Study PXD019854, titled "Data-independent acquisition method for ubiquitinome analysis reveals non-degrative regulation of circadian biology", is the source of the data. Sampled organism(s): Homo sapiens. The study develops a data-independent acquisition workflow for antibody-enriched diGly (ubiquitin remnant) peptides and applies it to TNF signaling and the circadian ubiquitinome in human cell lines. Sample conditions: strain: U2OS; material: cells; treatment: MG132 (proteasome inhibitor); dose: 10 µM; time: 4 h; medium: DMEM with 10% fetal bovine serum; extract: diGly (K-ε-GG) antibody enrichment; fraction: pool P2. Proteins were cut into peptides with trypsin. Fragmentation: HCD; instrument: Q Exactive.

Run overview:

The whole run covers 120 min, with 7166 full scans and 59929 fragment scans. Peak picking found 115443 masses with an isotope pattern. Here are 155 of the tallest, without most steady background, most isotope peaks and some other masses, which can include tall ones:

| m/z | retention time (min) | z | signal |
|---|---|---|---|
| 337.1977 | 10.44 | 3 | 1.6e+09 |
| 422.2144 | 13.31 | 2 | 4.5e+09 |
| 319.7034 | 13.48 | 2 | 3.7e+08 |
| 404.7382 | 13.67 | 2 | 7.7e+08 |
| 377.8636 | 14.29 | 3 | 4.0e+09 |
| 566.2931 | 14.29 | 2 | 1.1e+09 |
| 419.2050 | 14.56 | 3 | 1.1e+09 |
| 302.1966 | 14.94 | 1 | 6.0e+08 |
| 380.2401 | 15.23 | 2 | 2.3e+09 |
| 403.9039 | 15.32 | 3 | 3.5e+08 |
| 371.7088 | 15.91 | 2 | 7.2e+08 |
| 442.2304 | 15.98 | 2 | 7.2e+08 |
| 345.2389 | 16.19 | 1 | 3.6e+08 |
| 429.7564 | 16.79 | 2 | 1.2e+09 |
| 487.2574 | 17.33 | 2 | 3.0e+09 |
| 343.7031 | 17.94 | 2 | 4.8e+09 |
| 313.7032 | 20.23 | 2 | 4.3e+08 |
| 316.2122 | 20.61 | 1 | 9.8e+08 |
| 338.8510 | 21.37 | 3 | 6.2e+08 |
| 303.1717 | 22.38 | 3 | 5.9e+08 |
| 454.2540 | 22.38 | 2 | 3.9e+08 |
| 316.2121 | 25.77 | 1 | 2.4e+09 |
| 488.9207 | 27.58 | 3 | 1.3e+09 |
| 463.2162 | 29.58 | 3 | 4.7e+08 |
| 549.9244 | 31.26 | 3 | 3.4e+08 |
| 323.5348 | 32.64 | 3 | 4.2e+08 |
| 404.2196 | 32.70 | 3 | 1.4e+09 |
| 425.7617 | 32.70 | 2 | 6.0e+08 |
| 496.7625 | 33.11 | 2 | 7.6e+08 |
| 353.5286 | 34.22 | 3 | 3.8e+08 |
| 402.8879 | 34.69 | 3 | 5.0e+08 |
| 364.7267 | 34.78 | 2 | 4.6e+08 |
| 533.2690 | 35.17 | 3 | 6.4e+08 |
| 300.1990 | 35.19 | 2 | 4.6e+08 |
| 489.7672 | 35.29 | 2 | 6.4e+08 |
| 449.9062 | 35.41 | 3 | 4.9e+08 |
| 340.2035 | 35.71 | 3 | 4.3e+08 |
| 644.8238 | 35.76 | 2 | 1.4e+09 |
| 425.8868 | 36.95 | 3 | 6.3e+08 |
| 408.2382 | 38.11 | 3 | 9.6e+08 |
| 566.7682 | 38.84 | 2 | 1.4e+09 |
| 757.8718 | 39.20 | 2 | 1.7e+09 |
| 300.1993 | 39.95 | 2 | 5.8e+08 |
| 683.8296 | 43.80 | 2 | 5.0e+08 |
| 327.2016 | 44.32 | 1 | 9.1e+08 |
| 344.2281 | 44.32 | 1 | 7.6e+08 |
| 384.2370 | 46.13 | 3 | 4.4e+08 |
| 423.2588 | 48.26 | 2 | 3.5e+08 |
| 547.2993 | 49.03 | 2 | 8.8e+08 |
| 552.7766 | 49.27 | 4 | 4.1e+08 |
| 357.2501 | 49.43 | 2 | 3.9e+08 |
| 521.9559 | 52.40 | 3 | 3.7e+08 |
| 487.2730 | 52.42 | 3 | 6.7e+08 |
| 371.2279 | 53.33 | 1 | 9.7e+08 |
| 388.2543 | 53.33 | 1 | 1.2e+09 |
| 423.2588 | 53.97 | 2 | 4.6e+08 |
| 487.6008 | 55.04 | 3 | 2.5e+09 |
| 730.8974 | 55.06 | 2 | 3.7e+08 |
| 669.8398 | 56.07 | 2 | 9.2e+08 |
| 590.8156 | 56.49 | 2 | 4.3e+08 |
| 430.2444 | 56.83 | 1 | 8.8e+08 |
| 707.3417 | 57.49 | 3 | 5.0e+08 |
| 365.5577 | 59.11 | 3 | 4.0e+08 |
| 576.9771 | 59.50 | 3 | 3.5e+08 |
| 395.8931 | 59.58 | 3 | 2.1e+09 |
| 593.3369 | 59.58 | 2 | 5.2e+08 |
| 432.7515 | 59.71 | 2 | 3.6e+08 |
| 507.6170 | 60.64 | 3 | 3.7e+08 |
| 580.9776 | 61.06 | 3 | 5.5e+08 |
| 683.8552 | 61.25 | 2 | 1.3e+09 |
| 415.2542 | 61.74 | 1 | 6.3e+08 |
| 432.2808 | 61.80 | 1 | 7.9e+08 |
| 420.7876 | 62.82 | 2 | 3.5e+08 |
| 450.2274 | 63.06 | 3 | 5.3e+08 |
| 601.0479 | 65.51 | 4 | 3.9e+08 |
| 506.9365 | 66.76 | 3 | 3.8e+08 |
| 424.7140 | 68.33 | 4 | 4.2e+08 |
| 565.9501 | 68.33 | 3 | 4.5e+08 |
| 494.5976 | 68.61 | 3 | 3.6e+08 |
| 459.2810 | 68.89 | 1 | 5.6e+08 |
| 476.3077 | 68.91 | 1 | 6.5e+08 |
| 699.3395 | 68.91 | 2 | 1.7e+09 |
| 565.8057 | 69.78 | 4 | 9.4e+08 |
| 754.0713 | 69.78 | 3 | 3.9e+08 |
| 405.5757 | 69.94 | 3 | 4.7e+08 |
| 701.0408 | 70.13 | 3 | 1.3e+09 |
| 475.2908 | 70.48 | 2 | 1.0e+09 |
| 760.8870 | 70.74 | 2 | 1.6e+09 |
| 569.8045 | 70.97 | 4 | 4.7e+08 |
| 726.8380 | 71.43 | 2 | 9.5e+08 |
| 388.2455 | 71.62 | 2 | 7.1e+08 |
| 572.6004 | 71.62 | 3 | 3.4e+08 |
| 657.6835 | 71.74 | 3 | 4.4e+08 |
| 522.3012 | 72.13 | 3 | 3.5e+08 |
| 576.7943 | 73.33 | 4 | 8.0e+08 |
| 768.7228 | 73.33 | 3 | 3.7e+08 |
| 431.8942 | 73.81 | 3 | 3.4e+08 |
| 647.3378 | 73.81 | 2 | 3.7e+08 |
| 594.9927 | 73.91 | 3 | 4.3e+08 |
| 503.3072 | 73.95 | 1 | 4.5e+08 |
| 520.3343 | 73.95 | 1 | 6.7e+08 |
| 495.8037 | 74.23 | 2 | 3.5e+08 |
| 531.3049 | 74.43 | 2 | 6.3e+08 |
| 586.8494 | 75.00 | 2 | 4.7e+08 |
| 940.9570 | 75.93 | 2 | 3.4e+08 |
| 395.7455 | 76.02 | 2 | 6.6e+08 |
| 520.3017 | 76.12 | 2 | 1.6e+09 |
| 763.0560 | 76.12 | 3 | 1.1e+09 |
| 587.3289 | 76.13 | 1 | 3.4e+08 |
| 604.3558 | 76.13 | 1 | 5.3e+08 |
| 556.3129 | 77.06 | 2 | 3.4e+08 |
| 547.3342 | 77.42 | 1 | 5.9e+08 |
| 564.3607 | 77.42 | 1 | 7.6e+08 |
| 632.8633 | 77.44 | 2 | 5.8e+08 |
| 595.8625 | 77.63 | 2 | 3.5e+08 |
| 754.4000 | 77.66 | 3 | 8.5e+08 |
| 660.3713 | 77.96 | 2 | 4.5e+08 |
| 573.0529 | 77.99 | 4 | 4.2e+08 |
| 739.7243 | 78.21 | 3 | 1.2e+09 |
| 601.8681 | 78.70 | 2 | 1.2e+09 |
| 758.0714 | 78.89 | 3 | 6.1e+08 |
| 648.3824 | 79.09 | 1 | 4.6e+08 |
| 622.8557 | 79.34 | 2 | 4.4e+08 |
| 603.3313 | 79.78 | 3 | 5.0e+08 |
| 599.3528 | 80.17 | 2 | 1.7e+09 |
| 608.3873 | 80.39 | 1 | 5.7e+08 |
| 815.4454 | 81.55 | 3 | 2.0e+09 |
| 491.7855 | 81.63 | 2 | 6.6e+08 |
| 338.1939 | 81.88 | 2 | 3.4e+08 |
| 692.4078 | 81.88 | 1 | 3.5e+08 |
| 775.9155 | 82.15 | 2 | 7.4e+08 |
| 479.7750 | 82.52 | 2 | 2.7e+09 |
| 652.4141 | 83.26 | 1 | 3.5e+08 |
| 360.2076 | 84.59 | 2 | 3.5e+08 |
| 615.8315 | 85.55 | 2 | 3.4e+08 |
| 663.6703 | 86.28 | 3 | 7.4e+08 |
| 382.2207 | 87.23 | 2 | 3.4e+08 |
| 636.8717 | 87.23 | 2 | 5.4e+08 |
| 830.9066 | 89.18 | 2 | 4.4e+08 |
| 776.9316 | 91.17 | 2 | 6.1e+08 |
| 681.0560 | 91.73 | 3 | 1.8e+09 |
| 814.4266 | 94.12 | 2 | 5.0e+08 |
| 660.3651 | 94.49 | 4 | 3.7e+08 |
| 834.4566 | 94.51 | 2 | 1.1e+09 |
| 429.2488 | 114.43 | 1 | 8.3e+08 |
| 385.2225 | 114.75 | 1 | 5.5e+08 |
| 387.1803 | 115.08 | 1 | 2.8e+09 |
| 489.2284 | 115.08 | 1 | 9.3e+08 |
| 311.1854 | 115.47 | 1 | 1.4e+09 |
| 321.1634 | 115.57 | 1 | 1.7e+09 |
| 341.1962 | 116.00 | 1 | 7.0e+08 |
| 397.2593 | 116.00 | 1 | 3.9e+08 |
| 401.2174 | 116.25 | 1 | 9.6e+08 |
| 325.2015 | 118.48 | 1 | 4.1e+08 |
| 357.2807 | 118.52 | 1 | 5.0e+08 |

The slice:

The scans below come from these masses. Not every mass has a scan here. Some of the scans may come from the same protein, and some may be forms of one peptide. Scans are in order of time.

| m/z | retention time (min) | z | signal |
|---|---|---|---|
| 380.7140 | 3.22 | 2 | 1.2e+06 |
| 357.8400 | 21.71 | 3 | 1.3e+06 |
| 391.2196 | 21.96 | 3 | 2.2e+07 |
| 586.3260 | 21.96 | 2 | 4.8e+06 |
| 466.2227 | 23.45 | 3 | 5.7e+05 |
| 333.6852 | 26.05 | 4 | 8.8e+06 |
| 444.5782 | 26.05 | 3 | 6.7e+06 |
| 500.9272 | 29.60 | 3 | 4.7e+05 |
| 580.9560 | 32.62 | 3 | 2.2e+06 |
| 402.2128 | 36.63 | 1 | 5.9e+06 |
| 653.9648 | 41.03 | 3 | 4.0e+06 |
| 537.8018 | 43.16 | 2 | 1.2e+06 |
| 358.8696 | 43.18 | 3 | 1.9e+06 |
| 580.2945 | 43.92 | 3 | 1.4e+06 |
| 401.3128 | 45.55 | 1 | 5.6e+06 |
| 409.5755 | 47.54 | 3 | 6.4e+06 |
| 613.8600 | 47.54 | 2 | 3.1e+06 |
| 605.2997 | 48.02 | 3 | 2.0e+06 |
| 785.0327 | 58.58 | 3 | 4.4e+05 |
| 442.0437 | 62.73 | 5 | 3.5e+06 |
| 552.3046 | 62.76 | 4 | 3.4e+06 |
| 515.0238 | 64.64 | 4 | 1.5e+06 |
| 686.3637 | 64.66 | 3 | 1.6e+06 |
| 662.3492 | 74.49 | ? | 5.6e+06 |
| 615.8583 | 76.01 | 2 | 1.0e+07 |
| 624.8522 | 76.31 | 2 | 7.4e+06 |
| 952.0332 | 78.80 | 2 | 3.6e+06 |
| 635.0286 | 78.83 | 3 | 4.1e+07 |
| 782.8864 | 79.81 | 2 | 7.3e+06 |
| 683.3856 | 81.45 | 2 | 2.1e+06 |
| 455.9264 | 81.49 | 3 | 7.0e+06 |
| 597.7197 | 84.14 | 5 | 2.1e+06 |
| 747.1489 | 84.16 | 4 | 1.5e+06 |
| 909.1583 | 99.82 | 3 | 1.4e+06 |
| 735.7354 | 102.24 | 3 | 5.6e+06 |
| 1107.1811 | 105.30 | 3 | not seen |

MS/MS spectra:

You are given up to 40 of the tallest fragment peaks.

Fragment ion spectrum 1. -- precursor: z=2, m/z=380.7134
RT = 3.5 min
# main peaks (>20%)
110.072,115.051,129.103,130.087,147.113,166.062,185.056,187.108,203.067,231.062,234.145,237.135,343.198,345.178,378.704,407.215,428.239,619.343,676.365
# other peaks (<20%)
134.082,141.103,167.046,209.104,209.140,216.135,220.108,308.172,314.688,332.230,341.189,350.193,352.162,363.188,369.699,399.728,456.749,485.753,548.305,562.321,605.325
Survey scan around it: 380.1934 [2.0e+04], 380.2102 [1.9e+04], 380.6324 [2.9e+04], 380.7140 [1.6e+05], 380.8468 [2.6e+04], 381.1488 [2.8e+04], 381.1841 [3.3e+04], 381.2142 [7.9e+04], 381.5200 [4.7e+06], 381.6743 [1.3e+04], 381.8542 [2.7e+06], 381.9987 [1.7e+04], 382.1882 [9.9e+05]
Best match: no peptide assigned

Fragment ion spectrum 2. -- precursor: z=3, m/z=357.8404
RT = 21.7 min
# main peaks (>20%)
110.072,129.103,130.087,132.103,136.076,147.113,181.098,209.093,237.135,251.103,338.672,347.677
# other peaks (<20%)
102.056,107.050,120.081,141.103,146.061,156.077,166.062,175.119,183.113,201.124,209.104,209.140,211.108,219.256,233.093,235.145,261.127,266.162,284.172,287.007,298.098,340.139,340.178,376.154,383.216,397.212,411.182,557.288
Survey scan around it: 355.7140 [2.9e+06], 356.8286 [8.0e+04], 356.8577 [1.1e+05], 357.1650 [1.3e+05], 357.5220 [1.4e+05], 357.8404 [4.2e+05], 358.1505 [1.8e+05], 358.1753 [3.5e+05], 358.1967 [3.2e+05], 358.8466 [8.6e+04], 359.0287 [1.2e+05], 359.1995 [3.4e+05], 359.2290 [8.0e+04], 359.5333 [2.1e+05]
Best match: DYVHC(+57.02)LHK
Est. probability: 0.95
Source protein: Integrator complex subunit 1 (INTS1, Q8N201)
Peak labels: 110.072 immonium H, 129.103 y1-H2O, 130.087 y1-NH3, 136.076 immonium Y, 147.113 y1, 209.140 int. VH-CO, 237.135 int. VH, 251.103 a2, 266.162 y2-H2O, 284.172 y2, 298.098 int. HC(+57.02), 347.677 y5++, 397.212 y6++, 411.182 int. HC(+57.02)L, 557.288 y4

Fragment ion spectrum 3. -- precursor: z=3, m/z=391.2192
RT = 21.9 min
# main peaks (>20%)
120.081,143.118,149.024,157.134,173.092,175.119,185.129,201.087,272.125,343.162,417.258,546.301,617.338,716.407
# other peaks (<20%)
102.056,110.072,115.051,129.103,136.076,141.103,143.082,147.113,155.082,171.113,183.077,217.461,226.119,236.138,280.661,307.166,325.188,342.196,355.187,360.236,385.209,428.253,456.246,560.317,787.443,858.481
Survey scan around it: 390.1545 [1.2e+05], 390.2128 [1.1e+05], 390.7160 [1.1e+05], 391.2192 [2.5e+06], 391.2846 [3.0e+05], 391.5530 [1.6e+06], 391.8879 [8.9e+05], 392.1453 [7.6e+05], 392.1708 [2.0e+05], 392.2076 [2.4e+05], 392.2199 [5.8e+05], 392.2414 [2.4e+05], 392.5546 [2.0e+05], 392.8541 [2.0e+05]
Best match: LAEAAVAEK(+114.04)R
Est. probability: 0.99
Source protein: Integrator complex subunit 1 (INTS1, Q8N201)
Peak labels: 102.056 immonium E, 143.082 int. AA, 143.118 int. AV-CO, 157.134 a2, 171.113 int. AV, 173.092 int. AE-CO, 175.119 y1, 183.077 int. AE-H2O, 185.129 b2, 201.087 int. AE, 272.125 int. AEA, 343.162 int. AEAA, 385.209 b4, 417.258 y2, 428.253 a5, 456.246 b5, 546.301 y3, 617.338 y4, 716.407 y5, 787.443 y6, 858.481 y7

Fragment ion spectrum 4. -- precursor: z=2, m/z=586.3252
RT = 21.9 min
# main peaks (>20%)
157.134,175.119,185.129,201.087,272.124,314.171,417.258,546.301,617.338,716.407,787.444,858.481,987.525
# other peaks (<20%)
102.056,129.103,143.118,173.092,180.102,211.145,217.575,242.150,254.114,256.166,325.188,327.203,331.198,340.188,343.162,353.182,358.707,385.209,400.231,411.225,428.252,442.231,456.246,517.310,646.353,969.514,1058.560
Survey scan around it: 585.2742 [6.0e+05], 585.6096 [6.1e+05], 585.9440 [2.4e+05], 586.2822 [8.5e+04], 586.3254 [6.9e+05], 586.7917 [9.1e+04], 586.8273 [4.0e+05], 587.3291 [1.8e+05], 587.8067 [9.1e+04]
Same neutral mass as scan 3, in a different charge state and at about the same time. Shared peaks include that scan's b5, y1, y2, y3, y4, y5, y6 and y7.
Best match: LAEAAVAEK(+114.04)R
Est. probability: 0.99
Source protein: Integrator complex subunit 1 (INTS1, Q8N201)
Peak labels: 102.056 immonium E, 157.134 a2, 173.092 int. AE-CO, 175.119 y1, 185.129 b2, 201.087 int. AE, 242.150 int. AAV, 254.114 int. AEA-H2O, 272.124 int. AEA, 314.171 b3, 343.162 int. AEAA, 358.707 y5++, 385.209 b4, 400.231 y2-NH3, 417.258 y2, 428.252 a5, 456.246 b5, 546.301 y3, 617.338 y4, 716.407 y5, 787.444 y6, 858.481 y7, 969.514 y8-H2O, 987.525 y8, 1058.560 y9

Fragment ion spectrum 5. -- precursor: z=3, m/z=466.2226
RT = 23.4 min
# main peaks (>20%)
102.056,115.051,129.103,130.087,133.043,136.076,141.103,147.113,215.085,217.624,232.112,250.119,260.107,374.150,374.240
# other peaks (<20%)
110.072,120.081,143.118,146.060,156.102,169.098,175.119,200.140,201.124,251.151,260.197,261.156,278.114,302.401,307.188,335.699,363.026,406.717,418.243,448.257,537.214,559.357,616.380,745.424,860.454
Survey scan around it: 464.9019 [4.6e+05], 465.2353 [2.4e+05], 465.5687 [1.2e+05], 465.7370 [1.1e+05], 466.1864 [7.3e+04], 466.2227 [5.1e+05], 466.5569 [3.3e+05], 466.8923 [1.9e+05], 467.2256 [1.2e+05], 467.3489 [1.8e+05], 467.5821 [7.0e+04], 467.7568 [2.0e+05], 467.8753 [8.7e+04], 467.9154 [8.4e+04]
Best match: C(+57.02)VNYDEK(+114.04)NLK
Est. probability: 0.99
Source protein: E3 ubiquitin-protein ligase SHPRH (SHPRH, Q149N8)
Peak labels: 102.056 immonium E, 129.103 y1-H2O, 130.087 y1-NH3, 133.043 a1, 136.076 immonium Y, 147.113 y1, 232.112 a2, 250.119 int. NY-CO, 260.107 b2, 260.197 y2, 278.114 int. NY, 374.150 b3, 374.240 y3, 537.214 b4, 616.380 y4, 745.424 y5, 860.454 y6

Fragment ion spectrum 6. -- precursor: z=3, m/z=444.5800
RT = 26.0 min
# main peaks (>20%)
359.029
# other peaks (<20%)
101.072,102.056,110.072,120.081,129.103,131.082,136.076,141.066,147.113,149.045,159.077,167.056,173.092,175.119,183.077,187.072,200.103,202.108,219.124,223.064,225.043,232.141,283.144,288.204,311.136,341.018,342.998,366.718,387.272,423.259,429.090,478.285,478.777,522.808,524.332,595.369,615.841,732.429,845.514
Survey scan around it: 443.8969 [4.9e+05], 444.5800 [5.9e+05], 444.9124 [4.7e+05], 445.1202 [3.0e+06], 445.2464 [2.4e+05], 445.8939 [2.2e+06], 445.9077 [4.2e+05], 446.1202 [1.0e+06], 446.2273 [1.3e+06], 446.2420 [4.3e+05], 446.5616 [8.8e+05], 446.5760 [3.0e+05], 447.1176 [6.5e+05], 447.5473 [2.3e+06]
Best match: TGEAQIHAHLVR
Est. probability: 0.99
Source protein: GDP-fucose protein O-fucosyltransferase 1 (POFUT1, Q9H488)
Peak labels: 101.072 immonium Q, 102.056 immonium E, 110.072 immonium H, 131.082 a2, 141.066 b2-H2O, 159.077 b2, 175.119 y1, 366.718 y6++, 387.272 y3, 423.259 y7++, 478.777 y8-NH3++, 522.808 y9++, 524.332 y4, 595.369 y5, 615.841 y11++, 732.429 y6, 845.514 y7

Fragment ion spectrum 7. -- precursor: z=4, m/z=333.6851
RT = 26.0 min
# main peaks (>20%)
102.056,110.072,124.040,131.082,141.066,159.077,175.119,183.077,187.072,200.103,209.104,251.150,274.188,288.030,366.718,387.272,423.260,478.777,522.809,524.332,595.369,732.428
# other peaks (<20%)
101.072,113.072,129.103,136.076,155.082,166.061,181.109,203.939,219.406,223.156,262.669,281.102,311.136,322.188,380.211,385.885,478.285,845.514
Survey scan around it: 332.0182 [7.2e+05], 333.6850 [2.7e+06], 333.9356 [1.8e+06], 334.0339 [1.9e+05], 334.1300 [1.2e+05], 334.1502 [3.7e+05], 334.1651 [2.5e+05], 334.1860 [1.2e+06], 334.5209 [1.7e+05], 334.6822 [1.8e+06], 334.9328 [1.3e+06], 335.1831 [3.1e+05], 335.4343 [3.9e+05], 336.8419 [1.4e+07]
The same neutral mass as scan 6, at another charge and at about the same time. The peaks in common include that scan's y3, y4, y5, y6, y6++, y7, y7++ and y9++.
Best match: TGEAQIHAHLVR
Est. probability: 0.99
Source protein: GDP-fucose protein O-fucosyltransferase 1 (POFUT1, Q9H488)
Peak labels: 101.072 immonium Q, 102.056 immonium E, 110.072 immonium H, 131.082 a2, 141.066 b2-H2O, 159.077 b2, 175.119 y1, 181.109 int. HA-CO, 187.072 int. GE, 200.103 int. AQ, 209.104 int. HA, 223.156 int. IH-CO, 251.150 int. IH, 262.669 y4++, 274.188 y2, 322.188 int. IHA, 366.718 y6++, 387.272 y3, 423.260 y7++, 478.777 y8-NH3++, 522.809 y9++, 524.332 y4, 595.369 y5, 732.428 y6, 845.514 y7

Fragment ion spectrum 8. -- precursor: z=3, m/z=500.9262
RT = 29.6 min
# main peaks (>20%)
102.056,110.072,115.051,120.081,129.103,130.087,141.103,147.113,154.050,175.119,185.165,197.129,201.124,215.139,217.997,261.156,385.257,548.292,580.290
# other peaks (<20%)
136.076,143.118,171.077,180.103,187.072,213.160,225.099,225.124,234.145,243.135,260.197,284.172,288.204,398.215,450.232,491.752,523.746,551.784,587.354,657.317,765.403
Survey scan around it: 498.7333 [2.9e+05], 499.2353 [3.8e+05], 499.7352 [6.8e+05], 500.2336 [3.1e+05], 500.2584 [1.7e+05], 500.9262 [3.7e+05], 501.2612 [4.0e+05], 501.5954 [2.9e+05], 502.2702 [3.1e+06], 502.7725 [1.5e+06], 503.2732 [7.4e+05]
Best match: ELVLM(+15.99)K(+114.04)C(+57.02)VNHK
Est. probability: 0.99
Source protein: Mitogen-activated protein kinase 8 (MAPK8, P45983) (or a close relative)
Peak labels: 102.056 a1, 110.072 immonium H, 129.103 y1-H2O, 130.087 y1-NH3, 147.113 y1, 215.139 a2, 225.124 b2-H2O, 243.135 b2, 284.172 y2, 398.215 y3, 450.232 y6++, 491.752 y7-CH4SO++, 523.746 y7++, 548.292 y8-CH4SO++, 580.290 y8++, 657.317 y5

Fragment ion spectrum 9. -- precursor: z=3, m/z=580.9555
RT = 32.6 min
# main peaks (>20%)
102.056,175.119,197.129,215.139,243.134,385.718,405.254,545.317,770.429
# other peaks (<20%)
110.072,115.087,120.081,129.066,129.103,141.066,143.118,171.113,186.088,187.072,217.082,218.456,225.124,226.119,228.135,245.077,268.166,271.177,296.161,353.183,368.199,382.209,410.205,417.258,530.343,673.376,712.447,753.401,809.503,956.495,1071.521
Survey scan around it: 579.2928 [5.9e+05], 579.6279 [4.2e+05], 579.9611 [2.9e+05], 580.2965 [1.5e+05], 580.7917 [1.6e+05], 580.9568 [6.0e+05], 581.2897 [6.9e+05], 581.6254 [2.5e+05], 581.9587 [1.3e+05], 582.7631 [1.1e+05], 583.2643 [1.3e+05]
Best match: ELAGGLEDGEPQQK(+114.04)R
Est. probability: 0.99
Source protein: Zinc phosphodiesterase ELAC protein 2 (ELAC2, Q9BQ52)
Peak labels: 102.056 a1, 129.066 int. AG, 143.118 int. GL-CO, 171.113 int. GL, 175.119 y1, 186.088 int. AGG, 187.072 int. GE, 215.139 a2, 217.082 int. ED-CO, 225.124 b2-H2O, 226.119 int. PQ, 228.135 int. GGL, 243.134 b2, 245.077 int. ED, 296.161 b3-H2O, 353.183 b4-H2O, 385.718 y5++, 410.205 b5-H2O, 417.258 y2, 545.317 y3, 673.376 y4, 753.401 y5-NH3, 770.429 y5, 956.495 y7, 1071.521 y8

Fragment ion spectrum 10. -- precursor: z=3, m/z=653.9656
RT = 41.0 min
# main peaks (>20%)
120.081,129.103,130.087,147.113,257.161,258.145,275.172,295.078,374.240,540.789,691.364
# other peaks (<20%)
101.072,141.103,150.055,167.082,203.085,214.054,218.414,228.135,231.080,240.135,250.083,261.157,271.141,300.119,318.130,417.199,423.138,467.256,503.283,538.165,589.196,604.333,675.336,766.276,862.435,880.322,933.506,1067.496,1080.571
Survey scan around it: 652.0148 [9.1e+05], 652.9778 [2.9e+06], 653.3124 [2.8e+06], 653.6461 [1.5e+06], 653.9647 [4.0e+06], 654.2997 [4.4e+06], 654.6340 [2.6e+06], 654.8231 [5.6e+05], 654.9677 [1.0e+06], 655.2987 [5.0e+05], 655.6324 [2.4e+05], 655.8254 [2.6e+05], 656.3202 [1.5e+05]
Best match: M(+15.99)M(+15.99)QDDLNFK(+114.04)STEVQK
Est. probability: 0.99
Source protein: Intraflagellar transport protein 74 homolog (IFT74, Q96LB3)
Peak labels: 101.072 immonium Q, 120.081 immonium F, 129.103 y1-H2O, 130.087 y1-NH3, 147.113 y1, 228.135 int. LN, 231.080 b2-CH4SO, 257.161 y2-H2O, 258.145 y2-NH3, 275.172 y2, 295.078 b2, 300.119 int. STE-H2O, 318.130 int. STE, 374.240 y3, 417.199 int. STEV, 423.138 b3, 467.256 y7++, 503.283 y4, 538.165 b4, 540.789 y8++, 589.196 b5-CH4SO, 604.333 y5, 691.364 y6, 766.276 b6, 880.322 b7, 933.506 y7, 1080.571 y8

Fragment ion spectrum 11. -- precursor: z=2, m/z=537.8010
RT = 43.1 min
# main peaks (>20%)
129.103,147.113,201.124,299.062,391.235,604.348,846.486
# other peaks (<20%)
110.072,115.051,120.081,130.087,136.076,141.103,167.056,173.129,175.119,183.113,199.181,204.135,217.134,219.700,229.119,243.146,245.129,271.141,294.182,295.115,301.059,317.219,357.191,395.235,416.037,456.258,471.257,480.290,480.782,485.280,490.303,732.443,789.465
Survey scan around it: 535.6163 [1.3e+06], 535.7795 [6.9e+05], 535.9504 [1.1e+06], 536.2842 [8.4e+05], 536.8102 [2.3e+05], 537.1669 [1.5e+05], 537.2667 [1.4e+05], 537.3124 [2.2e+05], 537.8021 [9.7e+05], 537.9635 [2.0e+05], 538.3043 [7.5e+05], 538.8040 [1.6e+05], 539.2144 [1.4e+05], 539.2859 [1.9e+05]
Best match: DIK(+114.04)NVPFK
Est. probability: 0.99
Source protein: Stress-70 protein, mitochondrial (HSPA9, P38646)
Peak labels: 120.081 immonium F, 129.103 y1-H2O, 130.087 y1-NH3, 147.113 y1, 201.124 a2, 217.134 int. PF-CO, 229.119 b2, 245.129 int. PF, 294.182 y2, 357.191 int. K(+114.04)N, 391.235 y3, 456.258 int. K(+114.04)NV, 471.257 b3, 480.290 y7++, 490.303 y4, 604.348 y5, 846.486 y6

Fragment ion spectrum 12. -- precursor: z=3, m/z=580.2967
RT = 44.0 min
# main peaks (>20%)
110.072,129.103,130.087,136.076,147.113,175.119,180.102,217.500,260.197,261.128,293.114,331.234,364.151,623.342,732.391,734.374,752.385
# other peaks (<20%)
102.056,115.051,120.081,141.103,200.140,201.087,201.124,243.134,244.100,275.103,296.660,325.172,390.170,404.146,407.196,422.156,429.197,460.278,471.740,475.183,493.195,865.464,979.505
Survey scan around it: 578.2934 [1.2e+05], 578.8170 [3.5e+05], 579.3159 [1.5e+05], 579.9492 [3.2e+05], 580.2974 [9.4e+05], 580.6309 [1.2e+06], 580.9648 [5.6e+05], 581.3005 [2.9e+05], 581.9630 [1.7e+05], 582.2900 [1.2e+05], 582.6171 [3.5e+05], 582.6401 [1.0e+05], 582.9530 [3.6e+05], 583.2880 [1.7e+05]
Best match: IM(+15.99)EK(+114.04)QNIEYEALK
Est. probability: 0.99
Source protein: Intraflagellar transport protein 74 homolog (IFT74, Q96LB3)
Peak labels: 102.056 immonium E, 129.103 y1-H2O, 130.087 y1-NH3, 136.076 immonium Y, 147.113 y1, 201.087 int. EA, 243.134 int. IE, 260.197 y2, 261.128 b2, 275.103 int. EY-H2O, 293.114 int. EY, 331.234 y3, 364.151 int. YEA, 390.170 b3, 404.146 int. EYE-H2O, 422.156 int. EYE, 429.197 b6-NH3++, 460.278 y4, 493.195 int. EYEA, 623.342 y5, 734.374 y6-H2O, 752.385 y6, 865.464 y7, 979.505 y8

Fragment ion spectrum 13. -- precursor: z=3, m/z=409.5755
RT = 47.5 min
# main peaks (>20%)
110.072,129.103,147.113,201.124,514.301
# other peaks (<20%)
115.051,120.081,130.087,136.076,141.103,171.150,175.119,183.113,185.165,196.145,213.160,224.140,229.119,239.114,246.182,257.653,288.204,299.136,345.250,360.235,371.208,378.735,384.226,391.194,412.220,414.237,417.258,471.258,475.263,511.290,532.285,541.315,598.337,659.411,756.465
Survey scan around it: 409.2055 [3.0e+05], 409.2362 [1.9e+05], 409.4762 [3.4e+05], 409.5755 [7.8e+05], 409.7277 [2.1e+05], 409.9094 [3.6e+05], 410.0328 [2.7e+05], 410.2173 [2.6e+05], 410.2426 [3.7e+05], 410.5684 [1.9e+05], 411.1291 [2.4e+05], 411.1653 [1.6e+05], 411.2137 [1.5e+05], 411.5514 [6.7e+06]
Best match: DLK(+114.04)PSNIVVK
Est. probability: 0.99
Source protein: Mitogen-activated protein kinase 8 (MAPK8, P45983) (or a close relative)
Peak labels: 129.103 y1-H2O, 130.087 y1-NH3, 147.113 y1, 185.165 int. IV-CO, 201.124 a2, 213.160 int. IV, 229.119 b2, 246.182 y2, 299.136 int. PSN, 345.250 y3, 378.735 y7++, 412.220 int. PSNI, 414.237 int. SNIV, 471.258 b3, 511.290 int. PSNIV, 659.411 y6, 756.465 y7

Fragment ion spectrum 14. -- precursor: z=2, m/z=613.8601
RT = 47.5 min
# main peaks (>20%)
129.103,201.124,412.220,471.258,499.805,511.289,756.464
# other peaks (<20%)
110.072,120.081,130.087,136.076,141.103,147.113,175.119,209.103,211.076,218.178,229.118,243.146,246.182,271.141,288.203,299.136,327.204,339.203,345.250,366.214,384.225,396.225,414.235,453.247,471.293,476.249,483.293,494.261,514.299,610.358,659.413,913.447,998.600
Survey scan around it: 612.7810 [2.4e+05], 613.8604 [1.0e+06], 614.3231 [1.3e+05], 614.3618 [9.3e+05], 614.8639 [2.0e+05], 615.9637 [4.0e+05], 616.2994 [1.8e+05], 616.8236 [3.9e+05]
The same neutral mass as scan 13, in a different charge state and at about the same time. Shared peaks include scan 13's b2, b3, y1, y2, y3, y6 and y7.
Best match: DLK(+114.04)PSNIVVK
Est. probability: 0.99
Source protein: Mitogen-activated protein kinase 8 (MAPK8, P45983) (or a close relative)
Peak labels: 129.103 y1-H2O, 130.087 y1-NH3, 147.113 y1, 201.124 a2, 229.118 b2, 246.182 y2, 299.136 int. PSN, 327.204 int. NIV, 345.250 y3, 412.220 int. PSNI, 414.235 int. SNIV, 453.247 b3-H2O, 471.258 b3, 499.805 y8++, 511.289 int. PSNIV, 610.358 int. PSNIVV, 659.413 y6, 756.464 y7, 998.600 y8

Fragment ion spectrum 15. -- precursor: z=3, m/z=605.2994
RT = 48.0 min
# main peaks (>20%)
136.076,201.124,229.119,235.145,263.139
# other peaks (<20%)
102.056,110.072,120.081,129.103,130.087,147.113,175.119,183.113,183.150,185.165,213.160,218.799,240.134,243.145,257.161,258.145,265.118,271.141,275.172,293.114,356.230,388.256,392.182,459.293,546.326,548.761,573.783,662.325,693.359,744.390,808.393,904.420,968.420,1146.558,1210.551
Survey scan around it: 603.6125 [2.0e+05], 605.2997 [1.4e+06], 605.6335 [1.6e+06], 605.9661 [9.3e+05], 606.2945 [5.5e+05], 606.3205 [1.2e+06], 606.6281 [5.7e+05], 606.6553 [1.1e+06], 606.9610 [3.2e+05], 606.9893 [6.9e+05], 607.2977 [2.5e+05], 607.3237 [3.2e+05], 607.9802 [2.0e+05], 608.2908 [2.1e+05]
Best match: VEYVIK(+114.04)C(+57.02)DM(+15.99)SALQK
Est. probability: 0.99
Source protein: SWI/SNF-related matrix-associated actin-dependent regulator of chromatin subfamily A member 2 (SMARCA2, P51531)
Peak labels: 102.056 immonium E, 129.103 y1-H2O, 130.087 y1-NH3, 136.076 immonium Y, 147.113 y1, 185.165 int. VI-CO, 201.124 a2, 213.160 int. VI, 229.119 b2, 235.145 int. YV-CO, 257.161 y2-H2O, 258.145 y2-NH3, 263.139 int. YV, 265.118 int. EY-CO, 275.172 y2, 293.114 int. EY, 356.230 int. IK(+114.04), 388.256 y3, 392.182 b3, 459.293 y4, 546.326 y5, 662.325 y10++, 693.359 y6, 744.390 y7-CH4SO, 808.393 y7, 904.420 y8-CH4SO, 968.420 y8, 1146.558 y9-CH4SO, 1210.551 y9

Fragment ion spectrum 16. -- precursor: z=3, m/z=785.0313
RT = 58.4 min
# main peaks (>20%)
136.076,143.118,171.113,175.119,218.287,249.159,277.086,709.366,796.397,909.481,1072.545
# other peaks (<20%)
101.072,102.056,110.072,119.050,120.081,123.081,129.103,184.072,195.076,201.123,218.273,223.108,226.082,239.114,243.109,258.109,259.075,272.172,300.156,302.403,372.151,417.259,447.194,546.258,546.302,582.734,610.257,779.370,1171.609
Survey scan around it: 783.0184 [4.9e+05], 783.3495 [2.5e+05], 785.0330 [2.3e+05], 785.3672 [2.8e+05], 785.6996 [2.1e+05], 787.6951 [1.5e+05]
Best match: GIEM(+15.99)YNQENSVYLSYEK(+114.04)R
Est. probability: 0.99
Source protein: Intraflagellar transport protein 74 homolog (IFT74, Q96LB3)
Peak labels: 101.072 immonium Q, 102.056 immonium E, 136.076 immonium Y, 143.118 a2, 171.113 b2, 175.119 y1, 201.123 int. LS, 243.109 int. NQ, 258.109 int. QE, 259.075 int. EM(+15.99)-H2O, 277.086 int. EM(+15.99), 300.156 b3, 372.151 int. NQE, 417.259 y2, 447.194 b4, 546.258 b5-CH4SO, 546.302 y3, 610.257 b5, 709.366 y4, 796.397 y5, 909.481 y6, 1072.545 y7, 1171.609 y8

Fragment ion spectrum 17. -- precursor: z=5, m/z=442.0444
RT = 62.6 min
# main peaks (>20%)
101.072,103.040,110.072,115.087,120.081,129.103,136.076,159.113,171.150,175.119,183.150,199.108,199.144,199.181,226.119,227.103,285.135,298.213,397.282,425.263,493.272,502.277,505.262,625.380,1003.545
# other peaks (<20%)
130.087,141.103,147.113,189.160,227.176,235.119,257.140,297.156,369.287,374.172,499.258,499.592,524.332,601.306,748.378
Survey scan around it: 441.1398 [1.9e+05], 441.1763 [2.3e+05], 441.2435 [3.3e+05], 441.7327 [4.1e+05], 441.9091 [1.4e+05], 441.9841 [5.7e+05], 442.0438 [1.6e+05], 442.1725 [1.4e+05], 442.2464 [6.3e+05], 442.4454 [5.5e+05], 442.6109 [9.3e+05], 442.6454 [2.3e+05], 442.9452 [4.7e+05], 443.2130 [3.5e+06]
Best match: VVVVPQAPEFHPGSHTVLHR
Est. probability: 0.90
Source protein: Fibronectin type-III domain-containing protein 3A (FNDC3A, Q9Y2H6)
Peak labels: 101.072 immonium Q, 110.072 immonium H, 120.081 immonium F, 171.150 a2, 175.119 y1, 199.108 int. PE-CO, 199.144 b2, 226.119 int. PQ, 227.103 int. PE, 235.119 int. HP, 257.140 int. FH-CO, 285.135 int. FH, 297.156 int. PQA, 298.213 b3, 369.287 a4, 374.172 int. PEF, 397.282 b4, 425.263 y3, 493.272 y9-H2O++, 502.277 y9++, 505.262 y13+++, 524.332 y4, 625.380 y5, 748.378 y13-H2O++, 1003.545 y9

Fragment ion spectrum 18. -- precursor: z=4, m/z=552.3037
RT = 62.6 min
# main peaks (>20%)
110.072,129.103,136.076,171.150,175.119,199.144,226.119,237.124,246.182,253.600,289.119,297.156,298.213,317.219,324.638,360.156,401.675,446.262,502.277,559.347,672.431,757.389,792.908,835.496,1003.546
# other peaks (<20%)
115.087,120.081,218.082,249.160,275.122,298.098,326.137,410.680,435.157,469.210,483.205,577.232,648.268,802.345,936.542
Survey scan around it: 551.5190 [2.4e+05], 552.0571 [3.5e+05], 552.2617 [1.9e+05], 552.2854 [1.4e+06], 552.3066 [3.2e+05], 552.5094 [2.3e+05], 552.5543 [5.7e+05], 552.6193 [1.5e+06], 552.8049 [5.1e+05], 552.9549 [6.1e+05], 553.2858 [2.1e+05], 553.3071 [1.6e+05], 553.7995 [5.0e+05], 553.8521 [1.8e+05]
The same neutral mass as scan 17, in a different charge state and at about the same time. Recurring here: that scan's b2, b3, y1, y9 and y9++.
Best match: VVVVPQAPEFHPGSHTVLHR
Est. probability: 0.90
Source protein: Fibronectin type-III domain-containing protein 3A (FNDC3A, Q9Y2H6)
Peak labels: 110.072 immonium H, 120.081 immonium F, 171.150 a2, 175.119 y1, 199.144 b2, 297.156 int. PQA, 298.213 b3, 502.277 y9++, 757.389 y13++, 792.908 y14++, 1003.546 y9

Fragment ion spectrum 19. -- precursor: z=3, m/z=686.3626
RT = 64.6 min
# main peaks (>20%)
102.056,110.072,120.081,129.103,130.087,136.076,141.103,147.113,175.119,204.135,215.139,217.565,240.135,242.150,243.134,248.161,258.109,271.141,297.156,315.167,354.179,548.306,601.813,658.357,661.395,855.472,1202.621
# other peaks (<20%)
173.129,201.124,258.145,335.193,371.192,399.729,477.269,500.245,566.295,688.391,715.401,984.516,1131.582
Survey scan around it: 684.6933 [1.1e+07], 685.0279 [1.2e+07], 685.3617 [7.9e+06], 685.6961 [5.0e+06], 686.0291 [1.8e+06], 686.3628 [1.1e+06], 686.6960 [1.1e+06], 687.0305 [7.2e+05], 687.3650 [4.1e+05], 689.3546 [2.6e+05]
Best match: EK(+114.04)QEILAFEGHLAAASTK
Est. probability: 0.99
Source protein: Integrator complex subunit 1 (INTS1, Q8N201)
Peak labels: 102.056 a1, 110.072 immonium H, 120.081 immonium F, 129.103 y1-H2O, 130.087 y1-NH3, 147.113 y1, 215.139 int. EI-CO, 243.134 int. EI, 248.161 y2, 258.109 int. QE, 335.193 y3, 354.179 b2-H2O, 371.192 int. QEI, 399.729 y8++, 477.269 y5, 500.245 b3, 548.306 y6, 566.295 y11++, 601.813 b9++, 658.357 y13++, 661.395 y7, 984.516 y10, 1131.582 y11

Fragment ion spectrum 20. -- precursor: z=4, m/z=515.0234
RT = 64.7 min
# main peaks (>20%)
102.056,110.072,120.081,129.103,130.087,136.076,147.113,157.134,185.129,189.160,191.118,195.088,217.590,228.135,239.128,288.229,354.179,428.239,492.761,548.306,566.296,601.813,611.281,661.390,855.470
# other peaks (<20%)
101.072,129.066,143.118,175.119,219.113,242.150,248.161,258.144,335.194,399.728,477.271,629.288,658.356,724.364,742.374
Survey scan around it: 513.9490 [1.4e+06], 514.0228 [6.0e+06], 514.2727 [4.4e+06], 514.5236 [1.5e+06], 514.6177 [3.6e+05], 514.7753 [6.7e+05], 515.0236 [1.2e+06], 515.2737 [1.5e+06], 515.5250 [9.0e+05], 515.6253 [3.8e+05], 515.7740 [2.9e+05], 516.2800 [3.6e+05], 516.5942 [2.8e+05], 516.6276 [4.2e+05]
Same neutral mass as scan 19, at another charge and at about the same time. The peaks in common include scan 19's y2, y3, y5, y6, y7, y8++, y11++ and y13++.
Best match: EK(+114.04)QEILAFEGHLAAASTK
Est. probability: 0.99
Source protein: Integrator complex subunit 1 (INTS1, Q8N201)
Peak labels: 101.072 immonium Q, 102.056 a1, 110.072 immonium H, 120.081 immonium F, 129.103 y1-H2O, 130.087 y1-NH3, 147.113 y1, 157.134 int. LA-CO, 185.129 int. LA, 191.118 int. AF-CO, 195.088 int. GH, 219.113 int. AF, 248.161 y2, 335.194 y3, 354.179 b2-H2O, 399.728 y8++, 477.271 y5, 492.761 y10++, 548.306 y6, 566.296 y11++, 601.813 b9++, 611.281 b4-H2O, 629.288 b4, 658.356 y13++, 661.390 y7, 724.364 b5-H2O, 742.374 b5

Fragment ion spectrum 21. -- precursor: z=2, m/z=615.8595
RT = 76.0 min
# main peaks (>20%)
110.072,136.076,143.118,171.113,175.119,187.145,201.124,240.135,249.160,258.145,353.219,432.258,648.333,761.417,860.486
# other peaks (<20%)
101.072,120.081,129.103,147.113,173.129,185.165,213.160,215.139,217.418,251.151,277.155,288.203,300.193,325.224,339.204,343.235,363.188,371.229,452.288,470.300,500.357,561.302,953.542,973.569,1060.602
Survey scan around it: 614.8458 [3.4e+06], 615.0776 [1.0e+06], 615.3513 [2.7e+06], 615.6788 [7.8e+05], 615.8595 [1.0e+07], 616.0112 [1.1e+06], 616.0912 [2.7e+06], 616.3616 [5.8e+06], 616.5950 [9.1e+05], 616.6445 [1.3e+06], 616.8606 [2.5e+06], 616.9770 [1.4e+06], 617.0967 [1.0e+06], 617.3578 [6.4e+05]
Best match: GLSLVLSEGSLR
Est. probability: 0.99
Source protein: Integrator complex subunit 1 (INTS1, Q8N201)
Peak labels: 143.118 a2, 171.113 b2, 173.129 int. LS-CO, 175.119 y1, 185.165 int. LV-CO, 201.124 int. LS, 213.160 int. LV, 240.135 b3-H2O, 258.145 b3, 288.203 y2, 300.193 int. SLV, 343.235 a4, 353.219 b4-H2O, 371.229 b4, 432.258 y4, 452.288 b5-H2O, 470.300 b5, 561.302 y5, 648.333 y6, 761.417 y7, 860.486 y8, 973.569 y9, 1060.602 y10

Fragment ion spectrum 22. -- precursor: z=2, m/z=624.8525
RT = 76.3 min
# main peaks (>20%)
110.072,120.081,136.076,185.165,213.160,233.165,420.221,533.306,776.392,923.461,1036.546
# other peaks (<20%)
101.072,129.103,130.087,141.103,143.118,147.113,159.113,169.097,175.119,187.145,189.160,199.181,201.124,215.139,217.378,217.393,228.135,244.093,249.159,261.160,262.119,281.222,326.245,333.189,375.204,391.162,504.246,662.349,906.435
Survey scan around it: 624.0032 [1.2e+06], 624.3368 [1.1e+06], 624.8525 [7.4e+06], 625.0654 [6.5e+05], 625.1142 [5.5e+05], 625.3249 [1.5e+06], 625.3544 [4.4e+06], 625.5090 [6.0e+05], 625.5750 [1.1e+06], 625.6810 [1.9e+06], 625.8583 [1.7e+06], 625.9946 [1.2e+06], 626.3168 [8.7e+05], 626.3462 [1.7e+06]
Best match: LVIFNELSSAR
Est. probability: 0.99
Source protein: Integrator complex subunit 1 (INTS1, Q8N201)
Peak labels: 120.081 immonium F, 175.119 y1, 185.165 a2, 201.124 int. LS, 213.160 b2, 233.165 int. IF-CO, 244.093 int. NE, 261.160 int. IF, 262.119 int. FN, 326.245 b3, 333.189 y3, 375.204 int. IFN, 391.162 int. FNE, 420.221 y4, 504.246 int. IFNE, 533.306 y5, 662.349 y6, 776.392 y7, 906.435 y8-NH3, 923.461 y8, 1036.546 y9

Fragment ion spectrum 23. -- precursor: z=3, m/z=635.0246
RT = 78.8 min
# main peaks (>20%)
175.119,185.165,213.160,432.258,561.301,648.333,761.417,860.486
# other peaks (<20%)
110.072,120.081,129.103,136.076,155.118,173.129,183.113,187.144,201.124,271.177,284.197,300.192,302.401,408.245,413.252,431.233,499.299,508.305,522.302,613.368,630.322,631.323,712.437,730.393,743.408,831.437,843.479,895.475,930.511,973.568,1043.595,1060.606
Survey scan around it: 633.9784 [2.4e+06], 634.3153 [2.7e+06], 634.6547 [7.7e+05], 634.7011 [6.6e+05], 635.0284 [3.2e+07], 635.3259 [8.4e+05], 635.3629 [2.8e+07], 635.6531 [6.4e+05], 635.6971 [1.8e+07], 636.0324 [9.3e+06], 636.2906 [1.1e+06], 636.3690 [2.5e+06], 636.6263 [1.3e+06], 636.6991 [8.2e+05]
Against scan 21, the neutral mass is about 672.35 Da heavier. Recurring here: scan 21's y1, y4, y5, y6, y7, y8, y9 and y10. Shifted by that mass: scan 21's b2 to 843.479 (b7 here), b3 to 930.511 (b8 here), b4 to 1043.595 (b9 here).
Best match: VLAM(+15.99)K(+114.04)GLSLVLSEGSLR
Est. probability: 0.90
Source protein: Integrator complex subunit 1 (INTS1, Q8N201)
Peak labels: 173.129 int. LS-CO, 175.119 y1, 183.113 int. LS-H2O, 185.165 a2, 201.124 int. LS, 213.160 b2, 271.177 y2-NH3, 284.197 b3, 300.192 int. SLV, 413.252 int. K(+114.04)GL, 431.233 b4, 432.258 y4, 522.302 b9++, 561.301 y5, 630.322 y6-H2O, 648.333 y6, 730.393 b6, 743.408 y7-H2O, 761.417 y7, 843.479 b7, 860.486 y8, 930.511 b8, 973.568 y9, 1043.595 b9, 1060.606 y10

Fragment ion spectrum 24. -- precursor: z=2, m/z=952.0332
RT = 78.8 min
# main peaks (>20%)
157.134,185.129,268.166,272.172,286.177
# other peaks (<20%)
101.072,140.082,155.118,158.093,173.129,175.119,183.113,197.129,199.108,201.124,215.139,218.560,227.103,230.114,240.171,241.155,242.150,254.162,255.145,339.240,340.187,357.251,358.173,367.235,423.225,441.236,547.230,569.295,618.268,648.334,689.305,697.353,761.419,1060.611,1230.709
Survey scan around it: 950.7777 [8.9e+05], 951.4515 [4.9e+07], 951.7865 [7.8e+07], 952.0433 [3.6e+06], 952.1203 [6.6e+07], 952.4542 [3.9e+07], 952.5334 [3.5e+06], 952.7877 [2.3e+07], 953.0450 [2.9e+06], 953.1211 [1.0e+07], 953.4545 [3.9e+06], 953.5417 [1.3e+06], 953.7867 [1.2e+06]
Same neutral mass as scan 23, at another charge and at about the same time. Shared peaks include that scan's y1, y6, y7 and y10.
Best match: VLAM(+15.99)K(+114.04)GLSLVLSEGSLR
Est. probability: 0.90
Source protein: Integrator complex subunit 1 (INTS1, Q8N201)
Peak labels: 158.093 y1-NH3, 175.119 y1, 367.235 b4-CH4SO, 648.334 y6, 761.419 y7, 1060.611 y10, 1230.709 y12

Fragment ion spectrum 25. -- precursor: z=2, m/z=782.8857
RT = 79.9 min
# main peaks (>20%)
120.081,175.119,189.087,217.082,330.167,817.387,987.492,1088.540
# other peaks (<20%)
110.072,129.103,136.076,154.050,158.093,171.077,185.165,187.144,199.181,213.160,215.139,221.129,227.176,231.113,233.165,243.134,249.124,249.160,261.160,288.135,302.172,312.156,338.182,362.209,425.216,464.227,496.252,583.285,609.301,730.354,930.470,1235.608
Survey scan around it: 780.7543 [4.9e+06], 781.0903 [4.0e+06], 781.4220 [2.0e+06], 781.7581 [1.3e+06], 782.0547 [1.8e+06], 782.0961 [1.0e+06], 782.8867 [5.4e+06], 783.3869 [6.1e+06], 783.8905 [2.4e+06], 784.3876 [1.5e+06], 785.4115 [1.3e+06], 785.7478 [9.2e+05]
Best match: SELFTGISFSASYR
Est. probability: 0.99
Source protein: GDP-fucose protein O-fucosyltransferase 1 (POFUT1, Q9H488)
Peak labels: 120.081 immonium F, 136.076 immonium Y, 158.093 y1-NH3, 175.119 y1, 189.087 a2, 215.139 int. EL-CO, 217.082 b2, 221.129 int. FT-CO, 231.113 int. FT-H2O, 233.165 int. LF-CO, 243.134 int. EL, 249.124 int. FT, 261.160 int. LF, 302.172 a3, 312.156 b3-H2O, 330.167 b3, 338.182 y2, 362.209 int. LFT, 425.216 y3, 496.252 y4, 583.285 y5, 609.301 y11-H2O++, 730.354 y6, 817.387 y7, 930.470 y8, 987.492 y9, 1088.540 y10, 1235.608 y11

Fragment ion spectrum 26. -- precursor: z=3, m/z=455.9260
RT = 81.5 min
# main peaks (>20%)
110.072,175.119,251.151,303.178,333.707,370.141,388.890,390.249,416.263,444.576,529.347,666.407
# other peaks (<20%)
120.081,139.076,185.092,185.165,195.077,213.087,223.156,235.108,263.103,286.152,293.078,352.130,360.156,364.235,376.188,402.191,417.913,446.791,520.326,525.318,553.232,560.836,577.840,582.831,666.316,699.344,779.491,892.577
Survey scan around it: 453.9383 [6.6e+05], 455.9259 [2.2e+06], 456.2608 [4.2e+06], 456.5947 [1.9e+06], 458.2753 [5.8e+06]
Best match: NPDFLLHIIQR
Est. probability: 0.99
Source protein: Integrator complex subunit 1 (INTS1, Q8N201)
Peak labels: 110.072 immonium H, 120.081 immonium F, 175.119 y1, 185.092 int. PD-CO, 195.077 b2-NH3, 213.087 int. PD, 223.156 int. LH-CO, 235.108 int. DF-CO, 251.151 int. LH, 263.103 int. DF, 286.152 y2-NH3, 303.178 y2, 333.707 y5++, 360.156 int. PDF, 364.235 int. LLH, 376.188 int. DFL, 390.249 y6++, 416.263 y3, 417.913 y10+++, 446.791 y7++, 520.326 y8++, 529.347 y4, 577.840 y9++, 666.407 y5, 779.491 y6, 892.577 y7

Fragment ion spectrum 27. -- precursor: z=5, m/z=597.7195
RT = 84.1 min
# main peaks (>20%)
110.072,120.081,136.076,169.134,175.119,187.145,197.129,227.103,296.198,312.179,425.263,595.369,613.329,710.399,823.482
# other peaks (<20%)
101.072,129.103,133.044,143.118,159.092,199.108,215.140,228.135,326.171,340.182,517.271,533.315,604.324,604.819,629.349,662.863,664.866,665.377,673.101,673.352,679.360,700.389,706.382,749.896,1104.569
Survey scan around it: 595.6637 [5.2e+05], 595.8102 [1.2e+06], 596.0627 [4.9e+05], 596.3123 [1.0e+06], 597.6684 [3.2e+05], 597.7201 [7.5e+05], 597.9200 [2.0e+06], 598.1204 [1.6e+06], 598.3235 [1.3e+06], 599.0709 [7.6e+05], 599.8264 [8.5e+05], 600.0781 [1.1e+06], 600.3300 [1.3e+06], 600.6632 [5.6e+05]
Best match: VPVPEVLLHSEGAASSSVC(+57.02)K(+114.04)LDGLIHR
Est. probability: 0.99
Source protein: Integrator complex subunit 1 (INTS1, Q8N201)
Peak labels: 110.072 immonium H, 133.044 immonium C(cam), 169.134 a2, 175.119 y1, 197.129 b2, 199.108 int. PE-CO, 227.103 int. PE, 296.198 b3, 312.179 y2, 326.171 int. VPE, 425.263 y3, 533.315 y8++, 595.369 y5, 604.324 y9-H2O++, 604.819 y9-NH3++, 613.329 y9++, 629.349 b12++, 662.863 y10++, 664.866 b13++, 700.389 b14++, 706.382 y11++, 710.399 y6, 749.896 y12++, 823.482 y7

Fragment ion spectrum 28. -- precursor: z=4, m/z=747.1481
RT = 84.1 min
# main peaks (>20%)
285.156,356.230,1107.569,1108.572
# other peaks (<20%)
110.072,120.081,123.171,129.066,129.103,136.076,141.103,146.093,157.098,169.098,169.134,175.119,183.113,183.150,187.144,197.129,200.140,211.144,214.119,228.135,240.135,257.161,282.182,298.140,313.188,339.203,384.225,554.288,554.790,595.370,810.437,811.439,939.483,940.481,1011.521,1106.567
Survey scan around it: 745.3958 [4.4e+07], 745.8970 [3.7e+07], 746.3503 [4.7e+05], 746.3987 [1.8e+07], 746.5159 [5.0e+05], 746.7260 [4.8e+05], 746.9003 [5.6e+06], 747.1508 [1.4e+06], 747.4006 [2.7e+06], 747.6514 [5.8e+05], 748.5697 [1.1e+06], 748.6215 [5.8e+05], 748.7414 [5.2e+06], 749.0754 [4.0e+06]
Best match: VPVPEVLLHSEGAASSSVC(+57.02)K(+114.04)LDGLIHR isolated at M+1
Est. probability: 0.35
Source protein: Integrator complex subunit 1 (INTS1, Q8N201), if the peptide is right
Peak labels: 110.072 immonium H, 169.134 a2, 175.119 y1, 197.129 b2, 595.370 y5

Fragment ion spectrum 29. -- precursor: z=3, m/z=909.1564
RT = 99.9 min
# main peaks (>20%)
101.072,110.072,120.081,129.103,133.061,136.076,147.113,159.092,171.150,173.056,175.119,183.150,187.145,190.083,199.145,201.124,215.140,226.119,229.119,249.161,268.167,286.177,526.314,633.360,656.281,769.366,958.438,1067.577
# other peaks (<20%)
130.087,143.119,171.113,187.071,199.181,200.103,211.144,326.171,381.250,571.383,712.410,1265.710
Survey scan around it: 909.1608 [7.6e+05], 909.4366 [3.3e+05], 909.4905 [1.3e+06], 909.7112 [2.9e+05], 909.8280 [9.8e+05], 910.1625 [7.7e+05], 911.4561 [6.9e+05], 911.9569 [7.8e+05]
Best match: VVSLKPEVAQVDLYILGQADHFIGN
Est. probability: 0.90
Source protein: GDP-fucose protein O-fucosyltransferase 1 (POFUT1, Q9H488)
Peak labels: 101.072 immonium Q, 110.072 immonium H, 120.081 immonium F, 133.061 y1, 136.076 immonium Y, 143.119 int. VA-CO, 171.113 int. VA, 171.150 a2, 173.056 y2-NH3, 187.071 int. AD, 190.083 y2, 199.145 b2, 200.103 int. AQ, 201.124 int. SL, 229.119 int. EV, 268.167 b3-H2O, 286.177 b3, 326.171 int. PEV, 381.250 b4-H2O, 526.314 b10++, 633.360 b12++, 958.438 y9, 1265.710 b12

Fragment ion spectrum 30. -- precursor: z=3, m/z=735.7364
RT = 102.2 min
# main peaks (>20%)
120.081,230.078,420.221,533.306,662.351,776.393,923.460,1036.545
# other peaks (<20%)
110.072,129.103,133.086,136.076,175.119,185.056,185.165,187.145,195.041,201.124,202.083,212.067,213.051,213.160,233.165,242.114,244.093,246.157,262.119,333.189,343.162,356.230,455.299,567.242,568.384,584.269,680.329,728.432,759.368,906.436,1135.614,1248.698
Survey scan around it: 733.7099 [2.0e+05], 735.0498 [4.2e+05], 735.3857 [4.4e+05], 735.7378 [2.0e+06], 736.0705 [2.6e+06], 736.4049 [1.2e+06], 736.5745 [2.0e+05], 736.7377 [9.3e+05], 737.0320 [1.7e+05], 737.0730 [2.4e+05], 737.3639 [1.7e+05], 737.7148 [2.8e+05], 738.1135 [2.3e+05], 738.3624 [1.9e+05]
Compared with scan 22, this peptide measures about 956.50 Da heavier. The peaks in common include that scan's y1, y3, y4, y5, y6, y7, y8 and y9.
Best match: DNLGTTIK(+114.04)LVIFNELSSAR
Est. probability: 0.99
Source protein: Integrator complex subunit 1 (INTS1, Q8N201)
Peak labels: 120.081 immonium F, 175.119 y1, 185.165 int. LV-CO, 201.124 int. LS, 202.083 a2, 212.067 b2-H2O, 213.051 b2-NH3, 213.160 int. LV, 230.078 b2, 244.093 int. NE, 246.157 y2, 262.119 int. FN, 333.189 y3, 343.162 b3, 356.230 int. IK(+114.04), 420.221 y4, 455.299 int. K(+114.04)LV, 533.306 y5, 568.384 int. IK(+114.04)LV, 584.269 b6-H2O, 662.351 y6, 759.368 y7-NH3, 776.393 y7, 906.436 y8-NH3, 923.460 y8, 1036.545 y9, 1135.614 y10, 1248.698 y11

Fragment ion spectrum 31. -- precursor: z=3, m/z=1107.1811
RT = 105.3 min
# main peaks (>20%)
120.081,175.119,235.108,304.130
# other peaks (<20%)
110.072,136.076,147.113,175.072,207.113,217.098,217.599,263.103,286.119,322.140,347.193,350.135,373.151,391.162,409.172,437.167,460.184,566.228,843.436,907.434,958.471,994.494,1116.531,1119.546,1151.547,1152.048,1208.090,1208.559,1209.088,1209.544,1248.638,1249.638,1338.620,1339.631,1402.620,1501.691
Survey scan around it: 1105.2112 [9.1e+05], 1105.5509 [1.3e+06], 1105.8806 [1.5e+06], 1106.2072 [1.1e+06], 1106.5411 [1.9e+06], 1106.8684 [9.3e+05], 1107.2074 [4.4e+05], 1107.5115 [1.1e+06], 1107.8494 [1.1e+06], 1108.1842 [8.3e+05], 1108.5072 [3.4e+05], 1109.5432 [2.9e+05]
Best match: SSFSSFDFLAEDASTLIVGHWDGNM(+15.99)SLVDR
Est. probability: 0.90
Source protein: WD repeat-containing protein 76 (WDR76, Q9H967)
Peak labels: 110.072 immonium H, 120.081 immonium F, 175.072 b2, 175.119 y1, 207.113 int. SF-CO, 217.098 int. SF-H2O, 235.108 int. SF, 263.103 int. FD, 304.130 b3-H2O, 322.140 b3, 350.135 int. SFD, 391.162 b4-H2O, 409.172 b4, 437.167 int. SSFD, 843.436 y8-CH4SO, 907.434 y8, 958.471 y17++, 1119.546 y21-CH4SO++, 1151.547 y21++, 1152.048 y21++ 13C, 1208.090 y22++, 1338.620 y12-CH4SO, 1339.631 y12-CH4SO 13C, 1402.620 y12, 1501.691 y13

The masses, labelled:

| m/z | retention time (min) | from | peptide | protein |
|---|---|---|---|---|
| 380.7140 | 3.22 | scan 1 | unlabelled | - |
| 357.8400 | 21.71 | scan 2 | DYVHC(+57.02)LHK | INTS1 |
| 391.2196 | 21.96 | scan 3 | LAEAAVAEK(+114.04)R | INTS1 |
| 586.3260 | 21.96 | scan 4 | LAEAAVAEK(+114.04)R | INTS1 |
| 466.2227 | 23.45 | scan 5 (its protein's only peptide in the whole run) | C(+57.02)VNYDEK(+114.04)NLK | SHPRH (rests on one peptide) |
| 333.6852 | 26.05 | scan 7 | TGEAQIHAHLVR | POFUT1 |
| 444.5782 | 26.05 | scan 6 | TGEAQIHAHLVR | POFUT1 |
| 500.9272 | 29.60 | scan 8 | ELVLM(+15.99)K(+114.04)C(+57.02)VNHK | MAPK8 (or a close relative) |
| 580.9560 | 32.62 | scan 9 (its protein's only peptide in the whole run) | ELAGGLEDGEPQQK(+114.04)R | ELAC2 (rests on one peptide) |
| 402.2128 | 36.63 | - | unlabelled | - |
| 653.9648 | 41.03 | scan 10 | M(+15.99)M(+15.99)QDDLNFK(+114.04)STEVQK | IFT74 |
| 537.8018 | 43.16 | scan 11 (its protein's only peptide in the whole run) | DIK(+114.04)NVPFK | HSPA9 (rests on one peptide) |
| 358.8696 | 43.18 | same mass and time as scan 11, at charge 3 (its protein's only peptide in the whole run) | DIK(+114.04)NVPFK | HSPA9 (rests on one peptide) |
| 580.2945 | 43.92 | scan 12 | IM(+15.99)EK(+114.04)QNIEYEALK | IFT74 |
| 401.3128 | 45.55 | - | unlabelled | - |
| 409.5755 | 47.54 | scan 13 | DLK(+114.04)PSNIVVK | MAPK8 (or a close relative) |
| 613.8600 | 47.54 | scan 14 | DLK(+114.04)PSNIVVK | MAPK8 (or a close relative) |
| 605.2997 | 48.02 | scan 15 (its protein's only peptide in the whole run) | VEYVIK(+114.04)C(+57.02)DM(+15.99)SALQK | SMARCA2 (rests on one peptide) |
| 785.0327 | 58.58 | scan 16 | GIEM(+15.99)YNQENSVYLSYEK(+114.04)R | IFT74 |
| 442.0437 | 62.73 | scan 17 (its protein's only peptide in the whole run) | VVVVPQAPEFHPGSHTVLHR | FNDC3A (rests on one peptide) |
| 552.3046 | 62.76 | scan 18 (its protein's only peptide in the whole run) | VVVVPQAPEFHPGSHTVLHR | FNDC3A (rests on one peptide) |
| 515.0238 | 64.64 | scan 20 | EK(+114.04)QEILAFEGHLAAASTK | INTS1 |
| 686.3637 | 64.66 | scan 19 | EK(+114.04)QEILAFEGHLAAASTK | INTS1 |
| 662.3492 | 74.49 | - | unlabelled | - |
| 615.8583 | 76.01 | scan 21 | GLSLVLSEGSLR | INTS1 |
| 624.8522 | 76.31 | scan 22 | LVIFNELSSAR | INTS1 |
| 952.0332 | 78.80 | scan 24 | VLAM(+15.99)K(+114.04)GLSLVLSEGSLR | INTS1 |
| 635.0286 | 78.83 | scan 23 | VLAM(+15.99)K(+114.04)GLSLVLSEGSLR | INTS1 |
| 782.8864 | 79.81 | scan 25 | SELFTGISFSASYR | POFUT1 |
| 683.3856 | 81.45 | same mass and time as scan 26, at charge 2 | NPDFLLHIIQR | INTS1 |
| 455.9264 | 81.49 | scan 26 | NPDFLLHIIQR | INTS1 |
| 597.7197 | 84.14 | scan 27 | VPVPEVLLHSEGAASSSVC(+57.02)K(+114.04)LDGLIHR | INTS1 |
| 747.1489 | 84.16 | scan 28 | VPVPEVLLHSEGAASSSVC(+57.02)K(+114.04)LDGLIHR isolated at M+1 (only a guess) | INTS1, if the peptide is right |
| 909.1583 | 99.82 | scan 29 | VVSLKPEVAQVDLYILGQADHFIGN | POFUT1 |
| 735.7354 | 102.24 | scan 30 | DNLGTTIK(+114.04)LVIFNELSSAR | INTS1 |
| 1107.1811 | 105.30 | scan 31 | SSFSSFDFLAEDASTLIVGHWDGNM(+15.99)SLVDR | WDR76 |

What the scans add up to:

- Scans 2, 3, 4, 19, 20, 21, 22, 23, 24, 26, 27 and 30: 9 peptides of Integrator complex subunit 1 (INTS1, Q8N201). These scans cover residues 92-101, 436-454, 607-614, 802-819, 871-881, 988-1004 and 1815-1841 of its 2190 residues. Scan 28 may belong here too.
- Scans 6, 7, 25 and 29: 3 peptides of GDP-fucose protein O-fucosyltransferase 1 (POFUT1, Q9H488). These scans cover residues 162-175, 221-232 and 329-353 of its 388 residues.
- Scans 8, 13 and 14: 2 peptides of Mitogen-activated protein kinase 8 (MAPK8, P45983). These scans cover residues 73-83 and 151-160 of its 427 residues. Each could also come from a close relative.
- Scans 10, 12 and 16: 3 peptides of Intraflagellar transport protein 74 homolog (IFT74, Q96LB3). These scans cover residues 118-135, 420-434 and 518-530 of its 600 residues.